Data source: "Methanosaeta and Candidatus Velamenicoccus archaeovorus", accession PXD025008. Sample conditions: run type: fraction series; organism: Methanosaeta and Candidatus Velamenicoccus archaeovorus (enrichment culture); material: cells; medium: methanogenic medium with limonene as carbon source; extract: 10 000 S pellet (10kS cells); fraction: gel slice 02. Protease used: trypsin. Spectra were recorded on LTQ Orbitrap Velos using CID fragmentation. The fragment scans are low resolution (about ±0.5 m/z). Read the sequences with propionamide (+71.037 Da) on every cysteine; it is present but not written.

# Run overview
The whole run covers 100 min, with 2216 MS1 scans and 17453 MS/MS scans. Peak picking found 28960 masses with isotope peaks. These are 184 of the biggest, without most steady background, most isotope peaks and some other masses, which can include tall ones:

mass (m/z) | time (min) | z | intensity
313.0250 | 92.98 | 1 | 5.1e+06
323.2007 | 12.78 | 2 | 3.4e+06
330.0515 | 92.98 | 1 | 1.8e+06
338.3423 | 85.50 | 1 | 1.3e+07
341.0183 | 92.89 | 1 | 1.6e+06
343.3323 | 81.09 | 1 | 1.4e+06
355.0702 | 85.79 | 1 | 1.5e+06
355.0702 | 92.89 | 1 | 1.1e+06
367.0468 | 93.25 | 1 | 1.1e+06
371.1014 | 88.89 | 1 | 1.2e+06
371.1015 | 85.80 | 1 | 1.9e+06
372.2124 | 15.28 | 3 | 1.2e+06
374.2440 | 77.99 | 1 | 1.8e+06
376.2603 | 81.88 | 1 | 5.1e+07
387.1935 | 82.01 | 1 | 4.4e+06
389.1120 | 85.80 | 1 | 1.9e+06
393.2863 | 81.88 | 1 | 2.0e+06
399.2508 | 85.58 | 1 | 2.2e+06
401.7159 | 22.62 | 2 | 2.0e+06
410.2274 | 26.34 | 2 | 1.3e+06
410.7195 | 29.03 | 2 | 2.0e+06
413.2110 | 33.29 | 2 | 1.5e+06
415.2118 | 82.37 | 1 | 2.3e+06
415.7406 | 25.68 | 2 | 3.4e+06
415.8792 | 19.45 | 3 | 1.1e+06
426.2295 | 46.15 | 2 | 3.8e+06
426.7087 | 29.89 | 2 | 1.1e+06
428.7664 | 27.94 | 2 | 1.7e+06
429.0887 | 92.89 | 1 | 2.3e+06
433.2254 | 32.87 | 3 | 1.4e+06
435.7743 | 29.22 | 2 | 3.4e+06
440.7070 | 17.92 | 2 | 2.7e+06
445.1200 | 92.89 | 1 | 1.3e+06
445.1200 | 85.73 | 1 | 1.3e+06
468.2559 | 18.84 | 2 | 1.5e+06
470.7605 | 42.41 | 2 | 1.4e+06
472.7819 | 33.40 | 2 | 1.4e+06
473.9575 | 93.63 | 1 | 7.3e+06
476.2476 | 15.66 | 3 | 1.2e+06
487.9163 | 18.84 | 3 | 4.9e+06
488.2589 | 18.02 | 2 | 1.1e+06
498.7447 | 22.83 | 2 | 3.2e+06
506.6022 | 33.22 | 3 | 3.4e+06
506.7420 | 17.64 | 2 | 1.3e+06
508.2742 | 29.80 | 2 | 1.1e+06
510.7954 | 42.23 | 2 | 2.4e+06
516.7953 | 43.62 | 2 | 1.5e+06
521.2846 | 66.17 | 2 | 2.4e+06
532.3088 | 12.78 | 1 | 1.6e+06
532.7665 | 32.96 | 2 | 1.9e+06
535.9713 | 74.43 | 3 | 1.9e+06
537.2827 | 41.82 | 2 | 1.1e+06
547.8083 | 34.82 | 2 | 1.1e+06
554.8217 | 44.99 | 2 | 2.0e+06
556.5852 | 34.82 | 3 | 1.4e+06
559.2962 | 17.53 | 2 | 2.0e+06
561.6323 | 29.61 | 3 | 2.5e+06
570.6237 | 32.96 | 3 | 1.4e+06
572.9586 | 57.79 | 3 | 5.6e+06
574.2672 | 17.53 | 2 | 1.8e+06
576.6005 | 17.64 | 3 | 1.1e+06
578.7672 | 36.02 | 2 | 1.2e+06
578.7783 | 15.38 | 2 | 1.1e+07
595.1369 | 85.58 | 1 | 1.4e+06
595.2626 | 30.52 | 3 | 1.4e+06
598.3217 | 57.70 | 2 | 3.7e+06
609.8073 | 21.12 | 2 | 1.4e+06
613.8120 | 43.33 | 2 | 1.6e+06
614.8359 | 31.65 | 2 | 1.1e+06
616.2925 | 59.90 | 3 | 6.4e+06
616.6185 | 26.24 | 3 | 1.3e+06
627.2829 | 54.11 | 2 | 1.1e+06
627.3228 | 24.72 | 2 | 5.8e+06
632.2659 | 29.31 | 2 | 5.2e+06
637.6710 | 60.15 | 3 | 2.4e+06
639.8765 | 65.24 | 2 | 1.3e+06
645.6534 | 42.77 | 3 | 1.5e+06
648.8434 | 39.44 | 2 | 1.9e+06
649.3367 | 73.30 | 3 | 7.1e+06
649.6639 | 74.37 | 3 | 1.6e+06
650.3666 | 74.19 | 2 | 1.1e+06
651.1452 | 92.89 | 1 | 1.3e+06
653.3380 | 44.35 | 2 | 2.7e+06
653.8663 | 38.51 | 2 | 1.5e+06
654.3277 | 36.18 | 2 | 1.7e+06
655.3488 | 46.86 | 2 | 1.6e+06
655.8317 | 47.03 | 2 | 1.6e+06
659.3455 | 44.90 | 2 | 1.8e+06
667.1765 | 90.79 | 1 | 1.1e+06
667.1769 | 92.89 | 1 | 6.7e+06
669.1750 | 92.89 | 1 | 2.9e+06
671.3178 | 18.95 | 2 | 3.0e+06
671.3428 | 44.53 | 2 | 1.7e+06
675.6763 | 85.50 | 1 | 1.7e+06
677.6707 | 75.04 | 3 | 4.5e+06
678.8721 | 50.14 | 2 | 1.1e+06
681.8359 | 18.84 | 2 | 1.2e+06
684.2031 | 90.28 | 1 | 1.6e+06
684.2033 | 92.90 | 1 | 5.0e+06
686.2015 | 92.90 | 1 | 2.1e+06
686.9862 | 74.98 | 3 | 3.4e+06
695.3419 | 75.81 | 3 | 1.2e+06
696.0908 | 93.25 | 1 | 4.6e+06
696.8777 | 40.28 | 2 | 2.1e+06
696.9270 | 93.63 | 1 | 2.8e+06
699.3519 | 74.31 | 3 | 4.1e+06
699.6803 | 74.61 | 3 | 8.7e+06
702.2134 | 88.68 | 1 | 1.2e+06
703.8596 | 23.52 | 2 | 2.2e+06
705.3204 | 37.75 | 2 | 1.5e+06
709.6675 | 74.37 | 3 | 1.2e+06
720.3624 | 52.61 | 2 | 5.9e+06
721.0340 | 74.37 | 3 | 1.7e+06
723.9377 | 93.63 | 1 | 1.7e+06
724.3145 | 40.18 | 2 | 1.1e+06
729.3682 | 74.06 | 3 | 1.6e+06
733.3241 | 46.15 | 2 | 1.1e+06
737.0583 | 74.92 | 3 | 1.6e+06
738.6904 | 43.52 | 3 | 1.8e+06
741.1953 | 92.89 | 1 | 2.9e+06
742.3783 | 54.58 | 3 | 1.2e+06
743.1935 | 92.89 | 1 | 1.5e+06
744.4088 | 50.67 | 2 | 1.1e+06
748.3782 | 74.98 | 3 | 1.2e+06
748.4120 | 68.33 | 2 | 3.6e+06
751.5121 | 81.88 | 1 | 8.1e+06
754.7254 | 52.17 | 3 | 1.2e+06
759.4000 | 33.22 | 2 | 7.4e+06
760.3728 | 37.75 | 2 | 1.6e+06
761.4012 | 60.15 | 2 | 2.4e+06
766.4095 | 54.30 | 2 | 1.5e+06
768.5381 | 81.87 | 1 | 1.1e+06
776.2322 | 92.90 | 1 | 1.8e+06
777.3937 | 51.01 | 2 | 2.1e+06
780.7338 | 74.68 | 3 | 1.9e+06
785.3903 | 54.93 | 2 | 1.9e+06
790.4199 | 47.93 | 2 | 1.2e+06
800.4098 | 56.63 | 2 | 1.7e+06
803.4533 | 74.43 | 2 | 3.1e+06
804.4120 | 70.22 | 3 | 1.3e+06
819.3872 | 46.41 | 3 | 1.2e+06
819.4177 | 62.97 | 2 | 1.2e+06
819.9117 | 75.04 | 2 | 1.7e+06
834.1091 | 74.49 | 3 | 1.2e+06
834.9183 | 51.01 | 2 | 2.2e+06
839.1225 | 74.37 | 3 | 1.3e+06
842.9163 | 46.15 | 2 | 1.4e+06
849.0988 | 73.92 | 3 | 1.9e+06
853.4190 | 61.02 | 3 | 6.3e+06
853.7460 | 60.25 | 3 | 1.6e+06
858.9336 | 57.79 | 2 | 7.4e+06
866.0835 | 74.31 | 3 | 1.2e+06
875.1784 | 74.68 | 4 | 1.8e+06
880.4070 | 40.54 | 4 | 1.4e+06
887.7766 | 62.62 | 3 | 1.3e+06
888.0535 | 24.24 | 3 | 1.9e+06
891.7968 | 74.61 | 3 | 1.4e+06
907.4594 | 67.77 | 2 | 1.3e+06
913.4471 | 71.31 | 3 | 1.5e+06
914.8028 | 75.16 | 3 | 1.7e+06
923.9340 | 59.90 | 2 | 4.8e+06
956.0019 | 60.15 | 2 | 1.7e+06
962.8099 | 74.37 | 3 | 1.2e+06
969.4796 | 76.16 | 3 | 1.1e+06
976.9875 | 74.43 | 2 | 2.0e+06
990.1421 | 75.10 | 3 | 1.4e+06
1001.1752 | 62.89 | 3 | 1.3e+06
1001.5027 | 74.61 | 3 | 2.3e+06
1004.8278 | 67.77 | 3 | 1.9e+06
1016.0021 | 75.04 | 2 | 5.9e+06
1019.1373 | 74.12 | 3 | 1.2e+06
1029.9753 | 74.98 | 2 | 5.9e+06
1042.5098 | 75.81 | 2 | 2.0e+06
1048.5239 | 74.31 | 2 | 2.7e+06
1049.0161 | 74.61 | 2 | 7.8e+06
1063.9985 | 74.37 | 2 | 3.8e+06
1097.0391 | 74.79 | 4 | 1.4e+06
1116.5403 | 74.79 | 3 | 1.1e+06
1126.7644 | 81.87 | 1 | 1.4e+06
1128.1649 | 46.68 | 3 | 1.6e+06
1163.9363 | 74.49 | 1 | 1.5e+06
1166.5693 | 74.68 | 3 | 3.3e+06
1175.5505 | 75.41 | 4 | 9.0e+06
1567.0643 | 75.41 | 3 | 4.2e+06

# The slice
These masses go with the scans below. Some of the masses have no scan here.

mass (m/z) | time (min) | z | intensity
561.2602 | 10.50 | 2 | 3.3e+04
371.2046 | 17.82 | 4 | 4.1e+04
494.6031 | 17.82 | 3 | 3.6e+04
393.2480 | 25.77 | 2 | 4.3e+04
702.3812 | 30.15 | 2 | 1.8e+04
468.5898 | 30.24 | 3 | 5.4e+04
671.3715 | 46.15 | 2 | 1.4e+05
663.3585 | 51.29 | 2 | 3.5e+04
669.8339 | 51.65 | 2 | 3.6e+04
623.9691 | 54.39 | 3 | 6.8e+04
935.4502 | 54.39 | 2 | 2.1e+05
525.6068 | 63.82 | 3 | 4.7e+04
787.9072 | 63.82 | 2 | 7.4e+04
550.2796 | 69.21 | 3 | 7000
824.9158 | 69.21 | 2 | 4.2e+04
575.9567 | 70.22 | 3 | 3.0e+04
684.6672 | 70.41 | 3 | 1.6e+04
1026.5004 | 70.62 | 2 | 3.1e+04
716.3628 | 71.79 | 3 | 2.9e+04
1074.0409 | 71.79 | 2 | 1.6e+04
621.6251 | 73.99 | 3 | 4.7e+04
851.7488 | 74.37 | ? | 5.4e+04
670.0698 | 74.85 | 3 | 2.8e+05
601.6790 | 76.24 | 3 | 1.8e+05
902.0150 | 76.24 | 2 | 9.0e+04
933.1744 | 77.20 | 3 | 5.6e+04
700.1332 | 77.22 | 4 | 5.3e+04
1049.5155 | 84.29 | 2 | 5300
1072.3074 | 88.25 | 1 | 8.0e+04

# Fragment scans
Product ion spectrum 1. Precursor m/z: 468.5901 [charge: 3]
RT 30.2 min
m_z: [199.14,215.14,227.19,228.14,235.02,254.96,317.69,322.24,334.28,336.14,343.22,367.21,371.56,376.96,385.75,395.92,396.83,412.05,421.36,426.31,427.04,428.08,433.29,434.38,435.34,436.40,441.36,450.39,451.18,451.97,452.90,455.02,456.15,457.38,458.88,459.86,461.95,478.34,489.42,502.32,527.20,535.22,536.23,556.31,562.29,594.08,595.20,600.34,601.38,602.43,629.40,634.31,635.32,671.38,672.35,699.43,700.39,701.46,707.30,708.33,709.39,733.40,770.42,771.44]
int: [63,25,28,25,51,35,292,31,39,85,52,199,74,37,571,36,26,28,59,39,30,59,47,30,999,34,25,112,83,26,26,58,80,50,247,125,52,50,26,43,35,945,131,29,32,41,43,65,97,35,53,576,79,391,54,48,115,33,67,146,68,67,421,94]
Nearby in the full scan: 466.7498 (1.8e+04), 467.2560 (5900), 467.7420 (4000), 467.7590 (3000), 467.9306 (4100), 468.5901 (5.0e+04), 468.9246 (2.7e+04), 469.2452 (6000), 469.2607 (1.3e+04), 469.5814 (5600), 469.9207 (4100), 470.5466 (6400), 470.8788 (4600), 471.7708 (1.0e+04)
Fragment ions: y5 (535.22) | y6 +V (634.31) | y6^2 (317.69) | y7 +V (733.40) | y7^2 (367.21) | b2 +TI (215.14) | b3 +K (343.22) | b6 +GEA (600.34) | b7 +A (671.38) | b7^2 (336.14) | b8 +V (770.42) | b8^2 (385.75) | b9^2 +V (435.34) | y5+i (536.23) | y6+i (635.32) | b7+i (672.35) | b8+i (771.44)
Assignment: TIKGEAAVVGEMAK
Reliability: high
Also possible: n/a

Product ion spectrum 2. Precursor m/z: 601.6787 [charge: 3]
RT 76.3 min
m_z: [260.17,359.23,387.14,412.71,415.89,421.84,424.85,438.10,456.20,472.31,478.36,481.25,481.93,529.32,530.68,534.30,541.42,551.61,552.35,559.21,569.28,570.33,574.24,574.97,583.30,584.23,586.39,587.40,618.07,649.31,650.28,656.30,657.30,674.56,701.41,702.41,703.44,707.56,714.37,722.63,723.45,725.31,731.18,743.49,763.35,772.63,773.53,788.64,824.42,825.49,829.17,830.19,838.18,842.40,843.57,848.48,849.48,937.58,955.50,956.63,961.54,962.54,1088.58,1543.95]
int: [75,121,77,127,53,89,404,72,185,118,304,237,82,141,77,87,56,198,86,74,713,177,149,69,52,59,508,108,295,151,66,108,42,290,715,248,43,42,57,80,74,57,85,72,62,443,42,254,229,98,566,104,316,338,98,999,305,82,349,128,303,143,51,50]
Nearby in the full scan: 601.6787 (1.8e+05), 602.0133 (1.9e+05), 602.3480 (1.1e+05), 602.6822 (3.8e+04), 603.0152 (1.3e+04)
Fragment ions: y2 +IK (260.17) | y3 +V (359.23) | y4 +L (472.31) | y5 +G (529.32) | y6 +G (586.39) | y7 +D (701.41) | y8 +F (848.48) | y8^2 (424.85) | y9 +L (961.54) | y9^2 (481.25) | y10^2 +V (530.68) | y11^2 +S (574.24) | y12^2 +S (618.07) | y13^2 +I (674.56) | y14^2 +L (731.18) | y15^2 +D (788.64) | y16^2 +V (838.18) | b5 (456.20) | b6 +I (569.28) | b7 +S (656.30) | b8 +S (743.49) | b9 +V (842.40) | b9^2 (421.84) | b10 +L (955.50) | b10^2 (478.36) | b11^2 +F (551.61) | b16 (1543.95) | b16^2 (772.63) | b17^2 +I (829.17) | b8-H2O (725.31) | b9-H2O (824.42) | b9-H2O^2 (412.71) | b10-H2O (937.58) | b16-H2O^2 (763.35) | b6+i (570.33) | y6+i (587.40) | y7+i (702.41) | b9-H2O+i (825.49) | b9+i (843.57) | y8+i (849.48) | b10+i (956.63) | y9+i (962.54)
Assignment: GAVDLISSVLFDGGLVIK
Reliability: high
Also possible: n/a

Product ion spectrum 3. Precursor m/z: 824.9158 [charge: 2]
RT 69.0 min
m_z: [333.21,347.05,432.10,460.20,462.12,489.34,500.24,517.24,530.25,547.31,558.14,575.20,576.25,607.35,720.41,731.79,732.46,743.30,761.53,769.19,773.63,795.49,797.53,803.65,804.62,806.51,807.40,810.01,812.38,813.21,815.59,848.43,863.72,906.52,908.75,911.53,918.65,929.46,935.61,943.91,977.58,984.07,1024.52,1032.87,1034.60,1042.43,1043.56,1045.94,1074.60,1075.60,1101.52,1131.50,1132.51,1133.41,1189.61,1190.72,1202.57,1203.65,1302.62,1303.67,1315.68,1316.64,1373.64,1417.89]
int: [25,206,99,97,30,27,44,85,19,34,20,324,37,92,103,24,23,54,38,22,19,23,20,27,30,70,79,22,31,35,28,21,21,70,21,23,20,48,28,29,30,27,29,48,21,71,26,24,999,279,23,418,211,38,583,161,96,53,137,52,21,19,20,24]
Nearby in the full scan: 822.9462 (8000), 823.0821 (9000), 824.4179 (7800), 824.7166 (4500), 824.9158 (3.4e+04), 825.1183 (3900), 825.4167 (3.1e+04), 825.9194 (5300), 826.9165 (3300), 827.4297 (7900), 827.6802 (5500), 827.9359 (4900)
Fragment ions: y5 (607.35) | y6 +I (720.41) | y8 +SV (906.52) | y9 +A (977.58) | y9^2 (489.34) | y10 +P (1074.60) | y11 +D (1189.61) | y13 +DI (1417.89) | b3 +CGD (347.05) | b5 +ID (575.20) | b7 +PA (743.30) | b9 +SV (929.46) | b10 +I (1042.43) | b13 +FLA (1373.64) | b8-H2O (812.38) | b10-H2O (1024.52) | a4 (432.10) | a5 (547.31) | b4 or y4 (460.20) | b12 or y12 (1302.62) | b5+i (576.25) | b10+i (1043.56) | y10+i (1075.60) | y11+i (1190.72)
Assignment: CGDIDPASVIFLAEK
Reliability: high
Also possible: n/a

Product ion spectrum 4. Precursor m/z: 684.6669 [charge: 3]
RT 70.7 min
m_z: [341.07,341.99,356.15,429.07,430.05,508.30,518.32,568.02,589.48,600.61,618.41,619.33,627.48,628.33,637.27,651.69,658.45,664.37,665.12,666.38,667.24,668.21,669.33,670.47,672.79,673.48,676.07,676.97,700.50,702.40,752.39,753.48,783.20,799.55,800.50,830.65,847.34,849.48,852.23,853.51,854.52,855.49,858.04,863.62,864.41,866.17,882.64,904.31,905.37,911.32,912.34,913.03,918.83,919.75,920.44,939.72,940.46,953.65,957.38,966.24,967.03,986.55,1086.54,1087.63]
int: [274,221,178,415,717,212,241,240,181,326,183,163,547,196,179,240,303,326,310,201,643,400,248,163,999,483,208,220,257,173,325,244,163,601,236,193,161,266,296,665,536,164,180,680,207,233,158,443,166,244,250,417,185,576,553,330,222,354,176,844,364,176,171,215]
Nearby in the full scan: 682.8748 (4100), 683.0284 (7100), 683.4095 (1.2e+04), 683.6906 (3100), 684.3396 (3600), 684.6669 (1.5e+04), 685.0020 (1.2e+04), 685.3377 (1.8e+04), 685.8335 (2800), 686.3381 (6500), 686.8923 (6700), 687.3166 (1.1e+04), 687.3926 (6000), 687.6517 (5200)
Fragment ions: y4 (508.30) | y5 +E (637.27) | y6 +D (752.39) | y7 +T (853.51) | y11^2 (627.48) | y12^2 +V (676.97) | y15^2 +PLY (863.62) | y16^2 +L (920.44) | b6 (700.50) | b7 +V (799.55) | b10 +GDD (1086.54) | b11^2 +I (600.61) | b15^2 (830.65) | b16^2 +A (866.17) | b17^2 +F (939.72) | b7+i (800.50)
Assignment: NVLPLYVGDDITDEDAFR
Reliability: high
Also possible: n/a

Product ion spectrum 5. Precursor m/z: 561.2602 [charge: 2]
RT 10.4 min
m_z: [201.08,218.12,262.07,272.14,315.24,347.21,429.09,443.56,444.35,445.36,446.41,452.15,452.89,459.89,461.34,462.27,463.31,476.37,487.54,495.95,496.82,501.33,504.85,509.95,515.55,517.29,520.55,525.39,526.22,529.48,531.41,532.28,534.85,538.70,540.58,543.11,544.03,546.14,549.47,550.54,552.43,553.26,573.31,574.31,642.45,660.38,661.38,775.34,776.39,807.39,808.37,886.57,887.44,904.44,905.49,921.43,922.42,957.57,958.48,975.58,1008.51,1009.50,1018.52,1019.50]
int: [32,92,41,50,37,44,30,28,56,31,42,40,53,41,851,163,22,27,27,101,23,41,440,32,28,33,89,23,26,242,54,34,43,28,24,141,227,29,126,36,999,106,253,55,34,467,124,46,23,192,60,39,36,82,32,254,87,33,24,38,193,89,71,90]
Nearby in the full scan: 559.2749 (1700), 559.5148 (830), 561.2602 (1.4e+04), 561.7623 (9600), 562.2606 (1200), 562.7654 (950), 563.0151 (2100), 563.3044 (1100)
Fragment ions: y2 +AK (218.12) | y3 +E (347.21) | y4 +E (476.37) | y5 +P (573.31) | y6 +S (660.38) | y7 +M(+15.99) (807.39) | y8 +N (921.43) | y8^2 (461.34) | y9 +S (1008.51) | y9^2 (504.85) | b3 +ISN (315.24) | b4 +M(+15.99) (462.27) | b7 +SPE (775.34) | b8 +E (904.44) | b9 +A (975.58) | y6-H2O (642.45) | y9-H2O^2 (495.95) | b4-H2O (444.35) | prec-H2O^2 (552.43) | b4+i (463.31) | y5+i (574.31) | y6+i (661.38) | b7+i (776.39) | y7+i (808.37) | b8+i (905.49) | y8+i (922.42) | y9+i (1009.50)
Assignment: ISNM(+15.99)SPEEAK
Reliability: high
Also possible: n/a

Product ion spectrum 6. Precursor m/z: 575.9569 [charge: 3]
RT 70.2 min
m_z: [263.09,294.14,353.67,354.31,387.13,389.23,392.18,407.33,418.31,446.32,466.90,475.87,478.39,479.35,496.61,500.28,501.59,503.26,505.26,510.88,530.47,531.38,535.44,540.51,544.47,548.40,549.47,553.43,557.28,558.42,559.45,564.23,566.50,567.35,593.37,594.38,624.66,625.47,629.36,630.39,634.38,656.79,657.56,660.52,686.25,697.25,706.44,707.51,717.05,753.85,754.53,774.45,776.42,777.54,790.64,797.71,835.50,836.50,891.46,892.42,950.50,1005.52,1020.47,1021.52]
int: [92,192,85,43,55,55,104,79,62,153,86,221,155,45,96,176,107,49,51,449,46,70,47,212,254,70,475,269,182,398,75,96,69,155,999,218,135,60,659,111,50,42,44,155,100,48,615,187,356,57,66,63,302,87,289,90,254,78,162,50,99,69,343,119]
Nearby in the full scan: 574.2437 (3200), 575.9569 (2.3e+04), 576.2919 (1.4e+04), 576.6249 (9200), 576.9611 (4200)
Fragment ions: y2 +FK (294.14) | y3 +I (407.33) | y4 +A (478.39) | y5 +D (593.37) | y6 +I (706.44) | y7 +E (835.50) | y7^2 (418.31) | y8 +D (950.50) | y8^2 (475.87) | y9^2 +F (549.47) | b3 +KEE (387.13) | b4 +L (500.28) | b5 +E (629.36) | b6 +F (776.42) | b7 +D (891.46) | b7^2 (446.32) | b8 +E (1020.47) | b8^2 (510.88) | b9^2 +I (567.35) | b11^2 +DA (660.52) | b12^2 +I (717.05) | y8-H2O^2 (466.90) | y9-H2O^2 (540.51) | b9-H2O^2 (558.42) | b13^2 or y13-H2O^2 (790.64) | y4+i (479.35) | y5+i (594.38) | b5+i (630.39) | y6+i (707.51) | b6+i (777.54) | y7+i (836.50) | b7+i (892.42) | b8+i (1021.52)
Assignment: KEELEFDEIDAIFK
Reliability: high
Also possible: n/a

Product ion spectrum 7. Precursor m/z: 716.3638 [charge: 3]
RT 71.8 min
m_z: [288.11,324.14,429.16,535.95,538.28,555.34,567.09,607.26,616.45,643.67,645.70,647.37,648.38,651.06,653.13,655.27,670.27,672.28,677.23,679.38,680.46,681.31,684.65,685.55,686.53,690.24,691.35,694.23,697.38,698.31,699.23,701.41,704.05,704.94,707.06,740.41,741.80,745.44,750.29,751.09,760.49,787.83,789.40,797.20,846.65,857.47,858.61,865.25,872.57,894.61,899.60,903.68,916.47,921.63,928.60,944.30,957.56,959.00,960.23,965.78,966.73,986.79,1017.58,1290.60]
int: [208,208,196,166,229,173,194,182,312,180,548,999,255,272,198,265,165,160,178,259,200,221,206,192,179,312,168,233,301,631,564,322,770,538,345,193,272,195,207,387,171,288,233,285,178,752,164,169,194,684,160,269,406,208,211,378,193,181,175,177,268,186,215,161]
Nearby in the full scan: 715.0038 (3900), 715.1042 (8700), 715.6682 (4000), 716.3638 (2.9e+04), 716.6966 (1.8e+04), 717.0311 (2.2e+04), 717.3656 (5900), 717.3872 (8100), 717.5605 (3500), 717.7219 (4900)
Fragment ions: y2 +IR (288.11) | y5 +PFD (647.37) | y6 +I (760.49) | y7 +P (857.47) | y8 +S (944.30) | y11^2 +TAD (616.45) | y14^2 +DFV (797.20) | y15^2 +V (846.65) | y16^2 +N (903.68) | b6 (555.34) | b7 +D (670.27) | b9 +FV (916.47) | b10 +T (1017.58) | b13 +ADS (1290.60) | b13^2 (645.70) | b14^2 +P (694.23) | b15^2 +I (751.09) | b6-NH3 (538.28) | b11-H2O^2 (535.95) | b18-H2O^2 (921.63) | a8 (789.40) | b4-H2O or y5^2 (324.14) | y5+i (648.38) | y7+i (858.61)
Assignment: AGNVNVDFVTADSPIPFDIR
Reliability: high
Also possible: n/a

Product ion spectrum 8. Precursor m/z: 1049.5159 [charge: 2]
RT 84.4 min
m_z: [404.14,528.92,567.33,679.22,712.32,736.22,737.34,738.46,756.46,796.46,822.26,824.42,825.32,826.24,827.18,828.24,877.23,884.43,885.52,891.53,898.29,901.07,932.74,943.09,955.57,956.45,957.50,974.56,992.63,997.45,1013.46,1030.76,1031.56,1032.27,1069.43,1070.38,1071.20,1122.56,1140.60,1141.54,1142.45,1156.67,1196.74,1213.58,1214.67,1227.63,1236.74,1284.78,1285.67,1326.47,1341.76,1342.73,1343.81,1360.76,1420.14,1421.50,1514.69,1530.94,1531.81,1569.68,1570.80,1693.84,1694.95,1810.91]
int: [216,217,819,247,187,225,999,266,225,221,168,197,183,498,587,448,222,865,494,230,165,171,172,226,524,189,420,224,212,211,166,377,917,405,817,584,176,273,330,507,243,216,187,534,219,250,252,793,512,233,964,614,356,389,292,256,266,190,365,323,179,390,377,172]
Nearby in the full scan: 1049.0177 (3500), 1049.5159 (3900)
Fragment ions: no ion series assigned
Assignment: unassigned

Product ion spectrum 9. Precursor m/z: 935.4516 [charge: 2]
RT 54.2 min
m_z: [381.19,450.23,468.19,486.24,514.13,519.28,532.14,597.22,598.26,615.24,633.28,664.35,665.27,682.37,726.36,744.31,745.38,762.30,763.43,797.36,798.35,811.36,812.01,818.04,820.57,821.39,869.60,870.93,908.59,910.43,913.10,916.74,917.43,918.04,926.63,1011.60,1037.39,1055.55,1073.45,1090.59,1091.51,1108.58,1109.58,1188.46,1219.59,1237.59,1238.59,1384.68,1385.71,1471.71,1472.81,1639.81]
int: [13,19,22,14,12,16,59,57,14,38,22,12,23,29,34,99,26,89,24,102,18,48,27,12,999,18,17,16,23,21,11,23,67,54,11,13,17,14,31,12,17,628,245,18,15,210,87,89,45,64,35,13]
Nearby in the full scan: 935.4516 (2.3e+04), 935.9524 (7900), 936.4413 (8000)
Fragment ions: y4 (519.28) | y5 +Y (682.37) | y6 +D (797.36) | y7 +I (910.43) | y9 +PT (1108.58) | y10 +E (1237.59) | y11 +F (1384.68) | y12 +S (1471.71) | y14^2 +PA (820.57) | b5 (486.24) | b6 +F (633.28) | b7 +E (762.30) | b10 +PTI (1073.45) | y5-H2O (664.35) | y5-NH3 (665.27) | y9-H2O (1090.59) | y10-H2O (1219.59) | y14-H2O^2 (811.36) | b4-H2O (381.19) | b5-H2O (468.19) | b6-H2O (615.24) | b7-H2O (744.31) | b7-H2O+i (745.38) | b7+i (763.43) | y6+i (798.35) | y9+i (1109.58) | y10+i (1238.59) | y11+i (1385.71) | y12+i (1472.81)
Assignment: ETPASFEPTIDYCVVK
Reliability: high
Also possible: n/a

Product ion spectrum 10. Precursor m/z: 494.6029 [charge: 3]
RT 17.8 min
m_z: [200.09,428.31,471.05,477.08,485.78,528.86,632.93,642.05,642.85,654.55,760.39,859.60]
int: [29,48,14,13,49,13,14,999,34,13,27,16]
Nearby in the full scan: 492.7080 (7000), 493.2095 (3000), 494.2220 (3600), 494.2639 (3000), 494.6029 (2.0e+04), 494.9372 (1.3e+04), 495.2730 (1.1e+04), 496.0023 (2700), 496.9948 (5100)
Fragment ions: y11^2 (642.05) | b2 +AK (200.09)
Assignment: AKPEGEIEKPIDR
Reliability: fairly high
Also possible: n/a

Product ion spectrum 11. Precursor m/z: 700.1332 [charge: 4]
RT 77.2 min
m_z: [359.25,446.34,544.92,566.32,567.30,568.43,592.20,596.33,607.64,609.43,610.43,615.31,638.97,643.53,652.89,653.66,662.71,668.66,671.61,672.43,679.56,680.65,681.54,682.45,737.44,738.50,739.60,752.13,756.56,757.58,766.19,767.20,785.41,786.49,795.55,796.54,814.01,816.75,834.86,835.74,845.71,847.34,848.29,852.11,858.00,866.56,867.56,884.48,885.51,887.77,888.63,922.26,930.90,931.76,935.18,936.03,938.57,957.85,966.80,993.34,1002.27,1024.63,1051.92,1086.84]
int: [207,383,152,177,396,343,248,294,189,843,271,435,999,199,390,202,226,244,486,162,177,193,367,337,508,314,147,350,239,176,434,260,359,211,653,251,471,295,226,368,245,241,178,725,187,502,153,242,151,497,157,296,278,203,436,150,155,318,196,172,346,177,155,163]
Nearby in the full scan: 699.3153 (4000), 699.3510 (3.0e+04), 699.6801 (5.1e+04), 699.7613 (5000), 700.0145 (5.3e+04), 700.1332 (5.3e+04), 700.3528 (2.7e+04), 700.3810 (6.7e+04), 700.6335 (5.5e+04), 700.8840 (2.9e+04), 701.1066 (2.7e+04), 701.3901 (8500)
Fragment ions: y3 +IAR (359.25) | y4 +S (446.34) | y5 +Y (609.43) | y7 +VS (795.55) | y8 +A (866.56) | y10 +SA (1024.63) | b12^2 (596.33) | b13^2 +L (652.89) | b15^2 +VV (752.13) | b16^2 +E (816.75) | b17^2 +A (852.11) | b18^2 +A (887.77) | b20^2 +SA (966.80) | b21^2 +A (1002.27) | b22^2 +V (1051.92) | b19-H2O^2 (922.26) | b21-H2O^2 (993.34) | y5+i (610.43) | y7+i (796.54) | y8+i (867.56)
Assignment: ILDAAHLIAASDLVVEAASAAVSYSIAR
Reliability: high
Also possible: n/a

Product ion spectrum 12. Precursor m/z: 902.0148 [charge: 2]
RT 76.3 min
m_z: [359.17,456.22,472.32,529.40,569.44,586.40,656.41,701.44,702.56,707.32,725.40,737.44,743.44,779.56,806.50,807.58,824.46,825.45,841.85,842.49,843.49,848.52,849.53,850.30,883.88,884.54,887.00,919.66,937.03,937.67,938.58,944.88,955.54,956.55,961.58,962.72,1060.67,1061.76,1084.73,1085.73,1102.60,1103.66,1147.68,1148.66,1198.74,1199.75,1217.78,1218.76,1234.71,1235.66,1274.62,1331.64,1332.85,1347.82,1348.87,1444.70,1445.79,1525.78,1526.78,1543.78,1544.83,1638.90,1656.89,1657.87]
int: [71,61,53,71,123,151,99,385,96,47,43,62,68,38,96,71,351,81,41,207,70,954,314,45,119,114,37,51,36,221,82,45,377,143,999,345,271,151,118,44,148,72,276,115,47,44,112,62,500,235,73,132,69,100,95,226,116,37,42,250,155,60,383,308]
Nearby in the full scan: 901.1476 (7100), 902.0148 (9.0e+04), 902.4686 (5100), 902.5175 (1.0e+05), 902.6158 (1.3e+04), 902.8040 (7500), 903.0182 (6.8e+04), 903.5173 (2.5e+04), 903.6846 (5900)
The same neutral mass as scan 2, in a different charge state and at about the same time. Recurring here: scan 2's b16, y3, y4, y5, y6, y7, y8 and y9.
Fragment ions: y3 +VIK (359.17) | y4 +L (472.32) | y5 +G (529.40) | y6 +G (586.40) | y7 +D (701.44) | y8 +F (848.52) | y9 +L (961.58) | y10 +V (1060.67) | y11 +S (1147.68) | y12 +S (1234.71) | y13 +I (1347.82) | b5 (456.22) | b7 +IS (656.41) | b8 +S (743.44) | b9 +V (842.49) | b10 +L (955.54) | b11 +F (1102.60) | b13 +DG (1274.62) | b14 +G (1331.64) | b15 +L (1444.70) | b16 +V (1543.78) | b17 +I (1656.89) | y15-H2O^2 (779.56) | b8-H2O (725.40) | b9-H2O (824.46) | b10-H2O (937.67) | b11-H2O (1084.73) | b16-H2O (1525.78) | b16-NH3 (1526.78) | b17-H2O (1638.90) | b6 or y6-NH3 (569.44) | b12 or y12-NH3 (1217.78) | y7+i (702.56) | b9-H2O+i (825.45) | b9+i (843.49) | y8+i (849.53) | b10-H2O+i (938.58) | b10+i (956.55) | y9+i (962.72) | y10+i (1061.76) | b11-H2O+i (1085.73) | b11+i (1103.66) | y11+i (1148.66) | y12+i (1235.66) | y13+i (1348.87) | b15+i (1445.79) | b16+i (1544.83) | b17+i (1657.87)
Assignment: GAVDLISSVLFDGGLVIK
Reliability: high
Also possible: n/a

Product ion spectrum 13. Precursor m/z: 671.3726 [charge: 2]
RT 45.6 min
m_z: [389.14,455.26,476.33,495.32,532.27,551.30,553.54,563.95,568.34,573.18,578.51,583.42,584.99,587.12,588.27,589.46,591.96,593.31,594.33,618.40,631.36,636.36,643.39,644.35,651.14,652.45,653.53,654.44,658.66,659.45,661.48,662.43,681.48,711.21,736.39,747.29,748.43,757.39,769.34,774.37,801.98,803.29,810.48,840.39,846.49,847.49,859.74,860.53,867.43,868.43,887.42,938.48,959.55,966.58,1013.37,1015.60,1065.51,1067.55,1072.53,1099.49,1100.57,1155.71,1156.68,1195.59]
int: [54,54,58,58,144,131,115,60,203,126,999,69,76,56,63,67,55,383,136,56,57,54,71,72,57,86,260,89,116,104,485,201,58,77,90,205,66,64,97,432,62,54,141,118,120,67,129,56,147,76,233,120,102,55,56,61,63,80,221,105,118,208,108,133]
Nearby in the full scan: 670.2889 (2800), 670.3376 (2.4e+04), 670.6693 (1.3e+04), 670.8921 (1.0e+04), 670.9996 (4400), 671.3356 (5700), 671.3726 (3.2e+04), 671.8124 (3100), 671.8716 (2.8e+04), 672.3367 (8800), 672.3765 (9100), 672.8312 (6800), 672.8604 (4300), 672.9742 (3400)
Fragment ions: y4 (532.27) | y5 +E (661.48) | y6 +I (774.37) | y7 +I (887.42) | y8 +Q (1015.60) | y9 +G (1072.53) | y10^2 +I (593.31) | b5 (455.26) | b6 +I (568.34) | b7 +I (681.48) | b8 +E (810.48) | b9 +Q (938.48) | b10 +E (1067.55) | b11 +Q (1195.59) | y5-NH3 (644.35) | y6-NH3 (757.39) | b6-NH3 (551.30)
Assignment: GVIGQIIEQEQK
Reliability: high
Also possible: n/a

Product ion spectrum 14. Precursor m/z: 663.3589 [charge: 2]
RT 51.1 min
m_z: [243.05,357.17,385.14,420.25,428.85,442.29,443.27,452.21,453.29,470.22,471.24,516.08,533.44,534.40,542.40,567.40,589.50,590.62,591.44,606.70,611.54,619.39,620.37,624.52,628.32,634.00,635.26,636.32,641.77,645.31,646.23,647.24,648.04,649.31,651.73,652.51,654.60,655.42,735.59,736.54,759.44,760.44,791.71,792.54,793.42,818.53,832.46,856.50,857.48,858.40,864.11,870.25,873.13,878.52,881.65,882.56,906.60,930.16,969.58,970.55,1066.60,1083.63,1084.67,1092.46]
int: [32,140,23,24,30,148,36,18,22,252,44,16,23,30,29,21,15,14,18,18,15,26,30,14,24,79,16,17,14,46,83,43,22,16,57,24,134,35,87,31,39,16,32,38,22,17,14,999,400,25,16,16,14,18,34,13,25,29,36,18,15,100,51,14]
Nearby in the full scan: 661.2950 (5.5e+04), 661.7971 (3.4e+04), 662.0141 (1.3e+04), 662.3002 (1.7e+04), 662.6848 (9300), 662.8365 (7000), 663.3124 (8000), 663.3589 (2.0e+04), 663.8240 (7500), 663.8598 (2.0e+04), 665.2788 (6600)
Fragment ions: y3 +WSK (420.25) | y4 +I (533.44) | y6 +PE (759.44) | y7 +P (856.50) | y7^2 (428.85) | y8 +L (969.58) | y9 +N (1083.63) | y9^2 (542.40) | b2 +LE (243.05) | b3 +N (357.17) | b4 +L (470.22) | b5 +P (567.40) | b7 +PE (793.42) | b8 +I (906.60) | y5-NH3 (645.31) | b4-NH3 (453.29) | a4 (442.29) | prec-H2O^2 (654.60) | b4+i (471.24) | y6+i (760.44) | y7+i (857.48) | y8+i (970.55) | y9+i (1084.67)
Assignment: LENLPPEIWSK
Reliability: high
Also possible: n/a

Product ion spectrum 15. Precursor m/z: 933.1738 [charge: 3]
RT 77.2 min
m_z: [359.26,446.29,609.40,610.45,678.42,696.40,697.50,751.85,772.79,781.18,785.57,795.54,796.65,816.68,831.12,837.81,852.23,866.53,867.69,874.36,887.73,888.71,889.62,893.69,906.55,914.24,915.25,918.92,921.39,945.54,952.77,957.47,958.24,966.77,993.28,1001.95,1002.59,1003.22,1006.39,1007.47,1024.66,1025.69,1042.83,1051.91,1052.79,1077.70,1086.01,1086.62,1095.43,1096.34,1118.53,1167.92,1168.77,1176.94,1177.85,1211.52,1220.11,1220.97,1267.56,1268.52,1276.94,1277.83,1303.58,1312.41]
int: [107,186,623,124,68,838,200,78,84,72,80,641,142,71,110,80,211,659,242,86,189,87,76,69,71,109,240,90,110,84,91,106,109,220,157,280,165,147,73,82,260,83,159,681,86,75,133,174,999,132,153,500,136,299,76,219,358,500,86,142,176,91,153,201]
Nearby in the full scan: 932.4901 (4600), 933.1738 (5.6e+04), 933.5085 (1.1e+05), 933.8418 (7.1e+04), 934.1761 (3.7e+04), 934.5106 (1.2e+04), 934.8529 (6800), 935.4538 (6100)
Same neutral mass as scan 11, in a different charge state and at about the same time. The peaks in common include that scan's b21^2, b22^2, y3, y4, y5, y7, y8 and y10.
Fragment ions: y3 +IAR (359.26) | y4 +S (446.29) | y5 +Y (609.40) | y6 +S (696.40) | y7 +V (795.54) | y8 +A (866.53) | y10 +SA (1024.66) | b15^2 (751.85) | b16^2 +E (816.68) | b17^2 +A (852.23) | b18^2 +A (887.73) | b20^2 +SA (966.77) | b21^2 +A (1001.95) | b22^2 +V (1051.91) | b23^2 +S (1095.43) | b24^2 +Y (1176.94) | b25^2 +S (1220.11) | b26^2 +I (1276.94) | b27^2 +A (1312.41) | y6-H2O (678.42) | y11-H2O (1077.70) | b21-H2O^2 (993.28) | b22-H2O^2 (1042.83) | b24-H2O^2 (1167.92) | y5+i (610.45) | y6+i (697.50) | y7+i (796.65) | y8+i (867.69) | y10+i (1025.69)
Assignment: ILDAAHLIAASDLVVEAASAAVSYSIAR
Reliability: high
Also possible: n/a

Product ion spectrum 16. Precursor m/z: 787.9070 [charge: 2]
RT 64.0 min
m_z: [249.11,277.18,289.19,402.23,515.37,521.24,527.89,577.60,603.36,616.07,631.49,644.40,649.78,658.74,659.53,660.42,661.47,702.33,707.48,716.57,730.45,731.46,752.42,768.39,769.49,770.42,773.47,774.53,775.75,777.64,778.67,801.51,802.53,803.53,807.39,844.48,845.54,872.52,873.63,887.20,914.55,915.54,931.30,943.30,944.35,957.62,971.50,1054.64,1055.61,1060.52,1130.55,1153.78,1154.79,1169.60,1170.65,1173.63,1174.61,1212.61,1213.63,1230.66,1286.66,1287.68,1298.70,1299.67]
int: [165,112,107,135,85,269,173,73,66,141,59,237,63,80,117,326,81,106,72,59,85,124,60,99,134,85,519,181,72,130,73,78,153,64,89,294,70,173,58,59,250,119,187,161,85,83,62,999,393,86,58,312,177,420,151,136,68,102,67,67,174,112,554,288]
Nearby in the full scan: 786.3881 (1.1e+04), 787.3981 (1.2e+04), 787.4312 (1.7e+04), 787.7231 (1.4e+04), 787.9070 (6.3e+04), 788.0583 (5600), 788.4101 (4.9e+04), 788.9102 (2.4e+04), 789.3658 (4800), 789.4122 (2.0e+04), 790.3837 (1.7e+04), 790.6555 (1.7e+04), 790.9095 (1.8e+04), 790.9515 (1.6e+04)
Fragment ions: y3 +GGR (289.19) | y4 +I (402.23) | y5 +I (515.37) | y6 +E (644.40) | y7 +E (773.47) | y8 +A (844.48) | y9 +L (957.62) | y10 +P (1054.64) | y10^2 (527.89) | y11 +D (1169.60) | y12 +E (1298.70) | y12^2 (649.78) | b2 +YI (277.18) | b4 +ED (521.24) | b6 +PL (731.46) | b7 +A (802.53) | b9 +EE (1060.52) | b10 +I (1173.63) | b11 +I (1286.66) | a2 (249.11) | y7+i (774.53) | b7+i (803.53) | y8+i (845.54) | y10+i (1055.61) | y11+i (1170.65) | b10+i (1174.61) | b11+i (1287.68) | y12+i (1299.67)
Assignment: YIEDPLAEEIIGGR
Reliability: high
Also possible: n/a

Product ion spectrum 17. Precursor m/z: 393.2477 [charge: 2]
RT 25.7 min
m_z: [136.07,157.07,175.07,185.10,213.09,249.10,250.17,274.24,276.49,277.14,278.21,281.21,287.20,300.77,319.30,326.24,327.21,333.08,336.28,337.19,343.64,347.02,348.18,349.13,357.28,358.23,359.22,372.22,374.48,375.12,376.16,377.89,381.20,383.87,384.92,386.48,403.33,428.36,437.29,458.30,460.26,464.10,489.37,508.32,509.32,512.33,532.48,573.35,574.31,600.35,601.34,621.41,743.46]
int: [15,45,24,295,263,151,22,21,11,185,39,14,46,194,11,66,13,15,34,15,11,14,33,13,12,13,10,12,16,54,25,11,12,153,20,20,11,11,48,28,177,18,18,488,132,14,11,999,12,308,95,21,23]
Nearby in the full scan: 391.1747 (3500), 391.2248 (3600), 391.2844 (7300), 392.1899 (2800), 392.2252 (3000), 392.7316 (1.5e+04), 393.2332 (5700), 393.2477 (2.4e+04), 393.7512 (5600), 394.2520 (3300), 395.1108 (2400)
Fragment ions: y1 +R (175.07) | y2 +V (274.24) | y4 +GE (460.26) | y5 +I (573.35) | y5^2 (287.20) | b2 +VI (213.09) | b3 +I (326.24) | y1-H2O (157.07) | a2 (185.10) | y5+i (574.31)
Assignment: VIIGEVR
Reliability: high
Also possible: n/a

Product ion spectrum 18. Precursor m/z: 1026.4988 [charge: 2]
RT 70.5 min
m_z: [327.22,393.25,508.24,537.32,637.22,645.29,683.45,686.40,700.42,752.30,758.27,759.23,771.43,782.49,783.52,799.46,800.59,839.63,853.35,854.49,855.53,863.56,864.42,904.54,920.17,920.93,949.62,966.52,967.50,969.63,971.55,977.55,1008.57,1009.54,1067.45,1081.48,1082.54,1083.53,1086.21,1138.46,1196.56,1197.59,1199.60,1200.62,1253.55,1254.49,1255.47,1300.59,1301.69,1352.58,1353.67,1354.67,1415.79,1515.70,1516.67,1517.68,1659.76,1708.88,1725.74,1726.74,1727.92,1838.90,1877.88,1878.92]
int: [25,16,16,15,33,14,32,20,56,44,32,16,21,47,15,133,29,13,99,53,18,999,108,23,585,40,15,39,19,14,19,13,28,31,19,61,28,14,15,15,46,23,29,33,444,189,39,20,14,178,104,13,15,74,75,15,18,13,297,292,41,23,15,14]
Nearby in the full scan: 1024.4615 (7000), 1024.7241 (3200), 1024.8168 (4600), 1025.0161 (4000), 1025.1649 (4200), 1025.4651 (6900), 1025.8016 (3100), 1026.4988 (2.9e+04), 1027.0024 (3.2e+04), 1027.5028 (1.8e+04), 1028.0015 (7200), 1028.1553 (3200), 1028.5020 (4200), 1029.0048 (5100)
The same neutral mass as scan 4, at another charge and at about the same time. Shared peaks include scan 4's b6, b7, y4, y5, y6, y7, y15^2 and y16^2.
Fragment ions: y3 +AFR (393.25) | y4 +D (508.24) | y5 +E (637.22) | y6 +D (752.30) | y7 +T (853.35) | y8 +I (966.52) | y9 +D (1081.48) | y10 +D (1196.56) | y11 +G (1253.55) | y12 +V (1352.58) | y13 +Y (1515.70) | y13^2 (758.27) | y15 +PL (1725.74) | y15^2 (863.56) | y16 +L (1838.90) | y16^2 (920.17) | b3 +NVL (327.22) | b5 +PL (537.32) | b6 +Y (700.42) | b7 +V (799.46) | b9 +GD (971.55) | b11 +DI (1199.60) | b15 (1659.76) | b17 +AF (1877.88) | b6-NH3 (683.45) | b7-NH3 (782.49) | a7 (771.43) | b7-NH3+i (783.52) | b7+i (800.59) | y7+i (854.49) | y8+i (967.50) | y9+i (1082.54) | y10+i (1197.59) | y11+i (1254.49) | y12+i (1353.67) | y13+i (1516.67) | y15+i (1726.74) | b17+i (1878.92)
Assignment: NVLPLYVGDDITDEDAFR
Reliability: high
Also possible: n/a

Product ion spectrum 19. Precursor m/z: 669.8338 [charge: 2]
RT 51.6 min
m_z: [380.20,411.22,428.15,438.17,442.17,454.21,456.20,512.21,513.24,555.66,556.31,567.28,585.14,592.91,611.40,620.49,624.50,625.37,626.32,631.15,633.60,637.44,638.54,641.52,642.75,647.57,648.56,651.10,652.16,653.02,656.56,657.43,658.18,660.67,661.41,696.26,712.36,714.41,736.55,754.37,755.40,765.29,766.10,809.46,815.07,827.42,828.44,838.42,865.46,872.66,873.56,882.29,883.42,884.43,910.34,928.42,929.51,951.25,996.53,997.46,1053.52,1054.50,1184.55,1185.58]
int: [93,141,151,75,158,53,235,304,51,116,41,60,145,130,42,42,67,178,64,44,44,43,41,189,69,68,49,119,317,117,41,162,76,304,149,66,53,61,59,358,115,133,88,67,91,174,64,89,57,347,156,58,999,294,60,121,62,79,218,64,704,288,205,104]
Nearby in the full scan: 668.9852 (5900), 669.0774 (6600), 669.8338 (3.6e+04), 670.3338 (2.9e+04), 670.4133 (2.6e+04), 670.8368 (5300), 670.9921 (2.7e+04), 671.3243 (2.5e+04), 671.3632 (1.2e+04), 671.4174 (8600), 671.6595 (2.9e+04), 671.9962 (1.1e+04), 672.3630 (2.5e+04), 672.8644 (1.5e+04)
Fragment ions: y3 +TYK (411.22) | y4 +T (512.21) | y5 +L (625.37) | y6 +E (754.37) | y7 +E (883.42) | y7^2 (442.17) | y8 +L (996.53) | y9 +G (1053.52) | y10 +M (1184.55) | y10^2 (592.91) | y11^2 +P (641.52) | b5 (456.20) | b6 +E (585.14) | b7 +E (714.41) | b8 +L (827.42) | b9 +T (928.42) | y7-H2O (865.46) | b5-H2O (438.17) | b6-H2O (567.28) | b7-H2O (696.26) | b8-H2O (809.46) | b9-H2O (910.34) | a5 (428.15) | prec-H2O^2 (660.67) | y4+i (513.24) | y5+i (626.32) | y6+i (755.40) | b8+i (828.44) | y7+i (884.43) | b9+i (929.51) | y8+i (997.46) | y9+i (1054.50) | y10+i (1185.58)
Assignment: GPMGLEELTTYK
Reliability: high
Also possible: n/a

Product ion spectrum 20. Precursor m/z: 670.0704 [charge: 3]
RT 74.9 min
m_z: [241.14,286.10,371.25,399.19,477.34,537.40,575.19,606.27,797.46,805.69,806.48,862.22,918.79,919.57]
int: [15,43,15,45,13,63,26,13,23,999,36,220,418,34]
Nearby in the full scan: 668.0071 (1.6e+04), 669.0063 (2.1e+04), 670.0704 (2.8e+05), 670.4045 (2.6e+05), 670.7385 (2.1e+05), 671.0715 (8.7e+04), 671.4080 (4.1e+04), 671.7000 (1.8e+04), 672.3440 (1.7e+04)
Fragment ions: y7 (797.46) | y14^2 (805.69) | y14^3 (537.40) | y15^2 +L (862.22) | y15^3 (575.19) | y16^2 +L (918.79) | b3 +TAL (286.10) | b4 +L (399.19)
Assignment: TALLPFVELARPIELIGR
Reliability: fairly high
Also possible: n/a

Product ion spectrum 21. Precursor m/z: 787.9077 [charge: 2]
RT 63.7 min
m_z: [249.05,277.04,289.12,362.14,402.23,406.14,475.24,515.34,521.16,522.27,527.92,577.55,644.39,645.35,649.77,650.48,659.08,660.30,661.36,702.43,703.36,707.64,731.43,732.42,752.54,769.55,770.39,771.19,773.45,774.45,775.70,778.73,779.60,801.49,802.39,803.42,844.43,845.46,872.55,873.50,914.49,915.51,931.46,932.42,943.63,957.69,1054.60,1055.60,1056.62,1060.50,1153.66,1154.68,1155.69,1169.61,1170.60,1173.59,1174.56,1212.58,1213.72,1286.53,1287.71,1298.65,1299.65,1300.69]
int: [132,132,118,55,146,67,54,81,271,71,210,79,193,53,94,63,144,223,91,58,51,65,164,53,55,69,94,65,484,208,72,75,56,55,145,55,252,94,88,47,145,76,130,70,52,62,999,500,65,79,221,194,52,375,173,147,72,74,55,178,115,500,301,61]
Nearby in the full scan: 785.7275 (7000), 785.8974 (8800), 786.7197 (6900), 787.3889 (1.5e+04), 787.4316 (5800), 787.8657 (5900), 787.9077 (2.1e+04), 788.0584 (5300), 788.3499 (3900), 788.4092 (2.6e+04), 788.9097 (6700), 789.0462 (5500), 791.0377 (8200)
The same precursor as scan 16 and at about the same time. The peaks in common include that scan's y6, y7, y8, y10, y10^2, y11, y12 and y12^2.
Fragment ions: y3 +GGR (289.12) | y4 +I (402.23) | y5 +I (515.34) | y6 +E (644.39) | y7 +E (773.45) | y8 +A (844.43) | y10 +PL (1054.60) | y10^2 (527.92) | y11 +D (1169.61) | y12 +E (1298.65) | y12^2 (649.77) | b2 +YI (277.04) | b3 +E (406.14) | b4 +D (521.16) | b6 +PL (731.43) | b7 +A (802.39) | b8 +E (931.46) | b9 +E (1060.50) | b10 +I (1173.59) | b11 +I (1286.53) | a2 (249.05) | b4+i (522.27) | y6+i (645.35) | b6+i (732.42) | y7+i (774.45) | b7+i (803.42) | y8+i (845.46) | b8+i (932.42) | y10+i (1055.60) | y11+i (1170.60) | b10+i (1174.56) | b11+i (1287.71) | y12+i (1299.65)
Assignment: YIEDPLAEEIIGGR
Reliability: high
Also possible: n/a

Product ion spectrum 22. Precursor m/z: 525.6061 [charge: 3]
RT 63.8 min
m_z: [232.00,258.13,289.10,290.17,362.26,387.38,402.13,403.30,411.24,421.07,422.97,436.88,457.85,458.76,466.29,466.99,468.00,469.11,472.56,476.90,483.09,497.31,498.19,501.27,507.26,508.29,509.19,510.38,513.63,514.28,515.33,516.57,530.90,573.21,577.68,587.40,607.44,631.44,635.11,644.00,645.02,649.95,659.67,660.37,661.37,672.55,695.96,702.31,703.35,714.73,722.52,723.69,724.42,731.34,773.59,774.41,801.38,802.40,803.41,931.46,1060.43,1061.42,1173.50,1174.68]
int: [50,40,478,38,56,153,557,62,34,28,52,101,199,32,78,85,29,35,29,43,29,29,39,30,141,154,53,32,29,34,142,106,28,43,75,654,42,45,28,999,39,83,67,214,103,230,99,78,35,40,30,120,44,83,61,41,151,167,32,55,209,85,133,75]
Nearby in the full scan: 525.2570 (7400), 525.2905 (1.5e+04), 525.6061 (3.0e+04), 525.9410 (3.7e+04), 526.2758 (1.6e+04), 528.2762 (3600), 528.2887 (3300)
Same neutral mass as scan 16, at another charge and at about the same time. The peaks in common include that scan's b6, b7, b9, b10, y3, y4, y5 and y12^2.
Fragment ions: y2 +GR (232.00) | y3 +G (289.10) | y4 +I (402.13) | y5 +I (515.33) | y5^2 (258.13) | y7^2 +EE (387.38) | y12^2 (649.95) | b6 (731.34) | b7 +A (802.40) | b8 +E (931.46) | b8^2 (466.29) | b9 +E (1060.43) | b10 +I (1173.50) | b10^2 (587.40) | b11^2 +I (644.00) | b12^2 +G (672.55) | y5-H2O (497.31) | y4+i (403.30) | b7+i (803.41) | b9+i (1061.42) | b10+i (1174.68)
Assignment: YIEDPLAEEIIGGR
Reliability: high
Also possible: n/a

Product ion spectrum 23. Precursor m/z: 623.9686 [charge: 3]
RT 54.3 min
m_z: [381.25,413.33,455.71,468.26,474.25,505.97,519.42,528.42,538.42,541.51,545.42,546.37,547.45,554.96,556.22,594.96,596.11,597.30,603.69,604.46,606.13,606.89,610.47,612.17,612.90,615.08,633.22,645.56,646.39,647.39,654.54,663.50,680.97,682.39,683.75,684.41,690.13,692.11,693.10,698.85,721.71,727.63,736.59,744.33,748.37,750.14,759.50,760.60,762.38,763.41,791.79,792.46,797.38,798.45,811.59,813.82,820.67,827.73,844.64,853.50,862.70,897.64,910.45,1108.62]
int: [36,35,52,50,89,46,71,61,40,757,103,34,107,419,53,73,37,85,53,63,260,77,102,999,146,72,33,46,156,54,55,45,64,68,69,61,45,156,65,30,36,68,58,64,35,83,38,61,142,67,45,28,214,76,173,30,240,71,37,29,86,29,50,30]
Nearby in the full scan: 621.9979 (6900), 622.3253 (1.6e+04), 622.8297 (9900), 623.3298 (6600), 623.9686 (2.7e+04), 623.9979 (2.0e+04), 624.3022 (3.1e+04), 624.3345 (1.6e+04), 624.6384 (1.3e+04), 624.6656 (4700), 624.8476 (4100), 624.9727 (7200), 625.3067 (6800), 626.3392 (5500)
The same neutral mass as scan 9, at another charge and at about the same time. Recurring here: scan 9's b6, b7, y4, y5, y6, y7, y9 and y14^2.
Fragment ions: y4 (519.42) | y5 +Y (682.39) | y6 +D (797.38) | y7 +I (910.45) | y9 +PT (1108.62) | y9^2 (554.96) | y12^2 +SFE (736.59) | y14^2 +PA (820.67) | b6 (633.22) | b7 +E (762.38) | b15^2 (862.70) | y10-H2O^2 (610.47) | y14-H2O^2 (811.59) | b4-H2O (381.25) | b5-H2O (468.26) | b7-H2O (744.33) | y6+i (798.45)
Assignment: ETPASFEPTIDYCVVK
Reliability: high
Also possible: n/a

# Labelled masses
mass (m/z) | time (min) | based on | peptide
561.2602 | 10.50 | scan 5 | ISNM(+15.99)SPEEAK
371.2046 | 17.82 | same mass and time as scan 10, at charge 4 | AKPEGEIEKPIDR
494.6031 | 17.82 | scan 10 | AKPEGEIEKPIDR
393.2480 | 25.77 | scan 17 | VIIGEVR
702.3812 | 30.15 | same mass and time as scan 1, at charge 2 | TIKGEAAVVGEMAK
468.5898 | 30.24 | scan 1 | TIKGEAAVVGEMAK
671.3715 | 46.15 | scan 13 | GVIGQIIEQEQK
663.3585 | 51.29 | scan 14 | LENLPPEIWSK
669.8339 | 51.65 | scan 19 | GPMGLEELTTYK
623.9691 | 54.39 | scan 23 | ETPASFEPTIDYCVVK
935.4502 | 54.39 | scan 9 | ETPASFEPTIDYCVVK
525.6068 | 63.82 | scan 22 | YIEDPLAEEIIGGR
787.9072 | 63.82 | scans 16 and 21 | YIEDPLAEEIIGGR
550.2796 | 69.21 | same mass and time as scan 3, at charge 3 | CGDIDPASVIFLAEK
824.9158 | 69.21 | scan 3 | CGDIDPASVIFLAEK
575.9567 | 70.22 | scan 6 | KEELEFDEIDAIFK
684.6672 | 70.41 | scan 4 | NVLPLYVGDDITDEDAFR
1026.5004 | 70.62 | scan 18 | NVLPLYVGDDITDEDAFR
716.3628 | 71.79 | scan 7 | AGNVNVDFVTADSPIPFDIR
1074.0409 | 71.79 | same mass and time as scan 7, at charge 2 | AGNVNVDFVTADSPIPFDIR
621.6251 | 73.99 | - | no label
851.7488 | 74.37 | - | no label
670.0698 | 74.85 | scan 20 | TALLPFVELARPIELIGR
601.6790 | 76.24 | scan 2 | GAVDLISSVLFDGGLVIK
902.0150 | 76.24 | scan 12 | GAVDLISSVLFDGGLVIK
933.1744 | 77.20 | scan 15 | ILDAAHLIAASDLVVEAASAAVSYSIAR
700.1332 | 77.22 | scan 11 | ILDAAHLIAASDLVVEAASAAVSYSIAR
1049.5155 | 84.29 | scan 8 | no label
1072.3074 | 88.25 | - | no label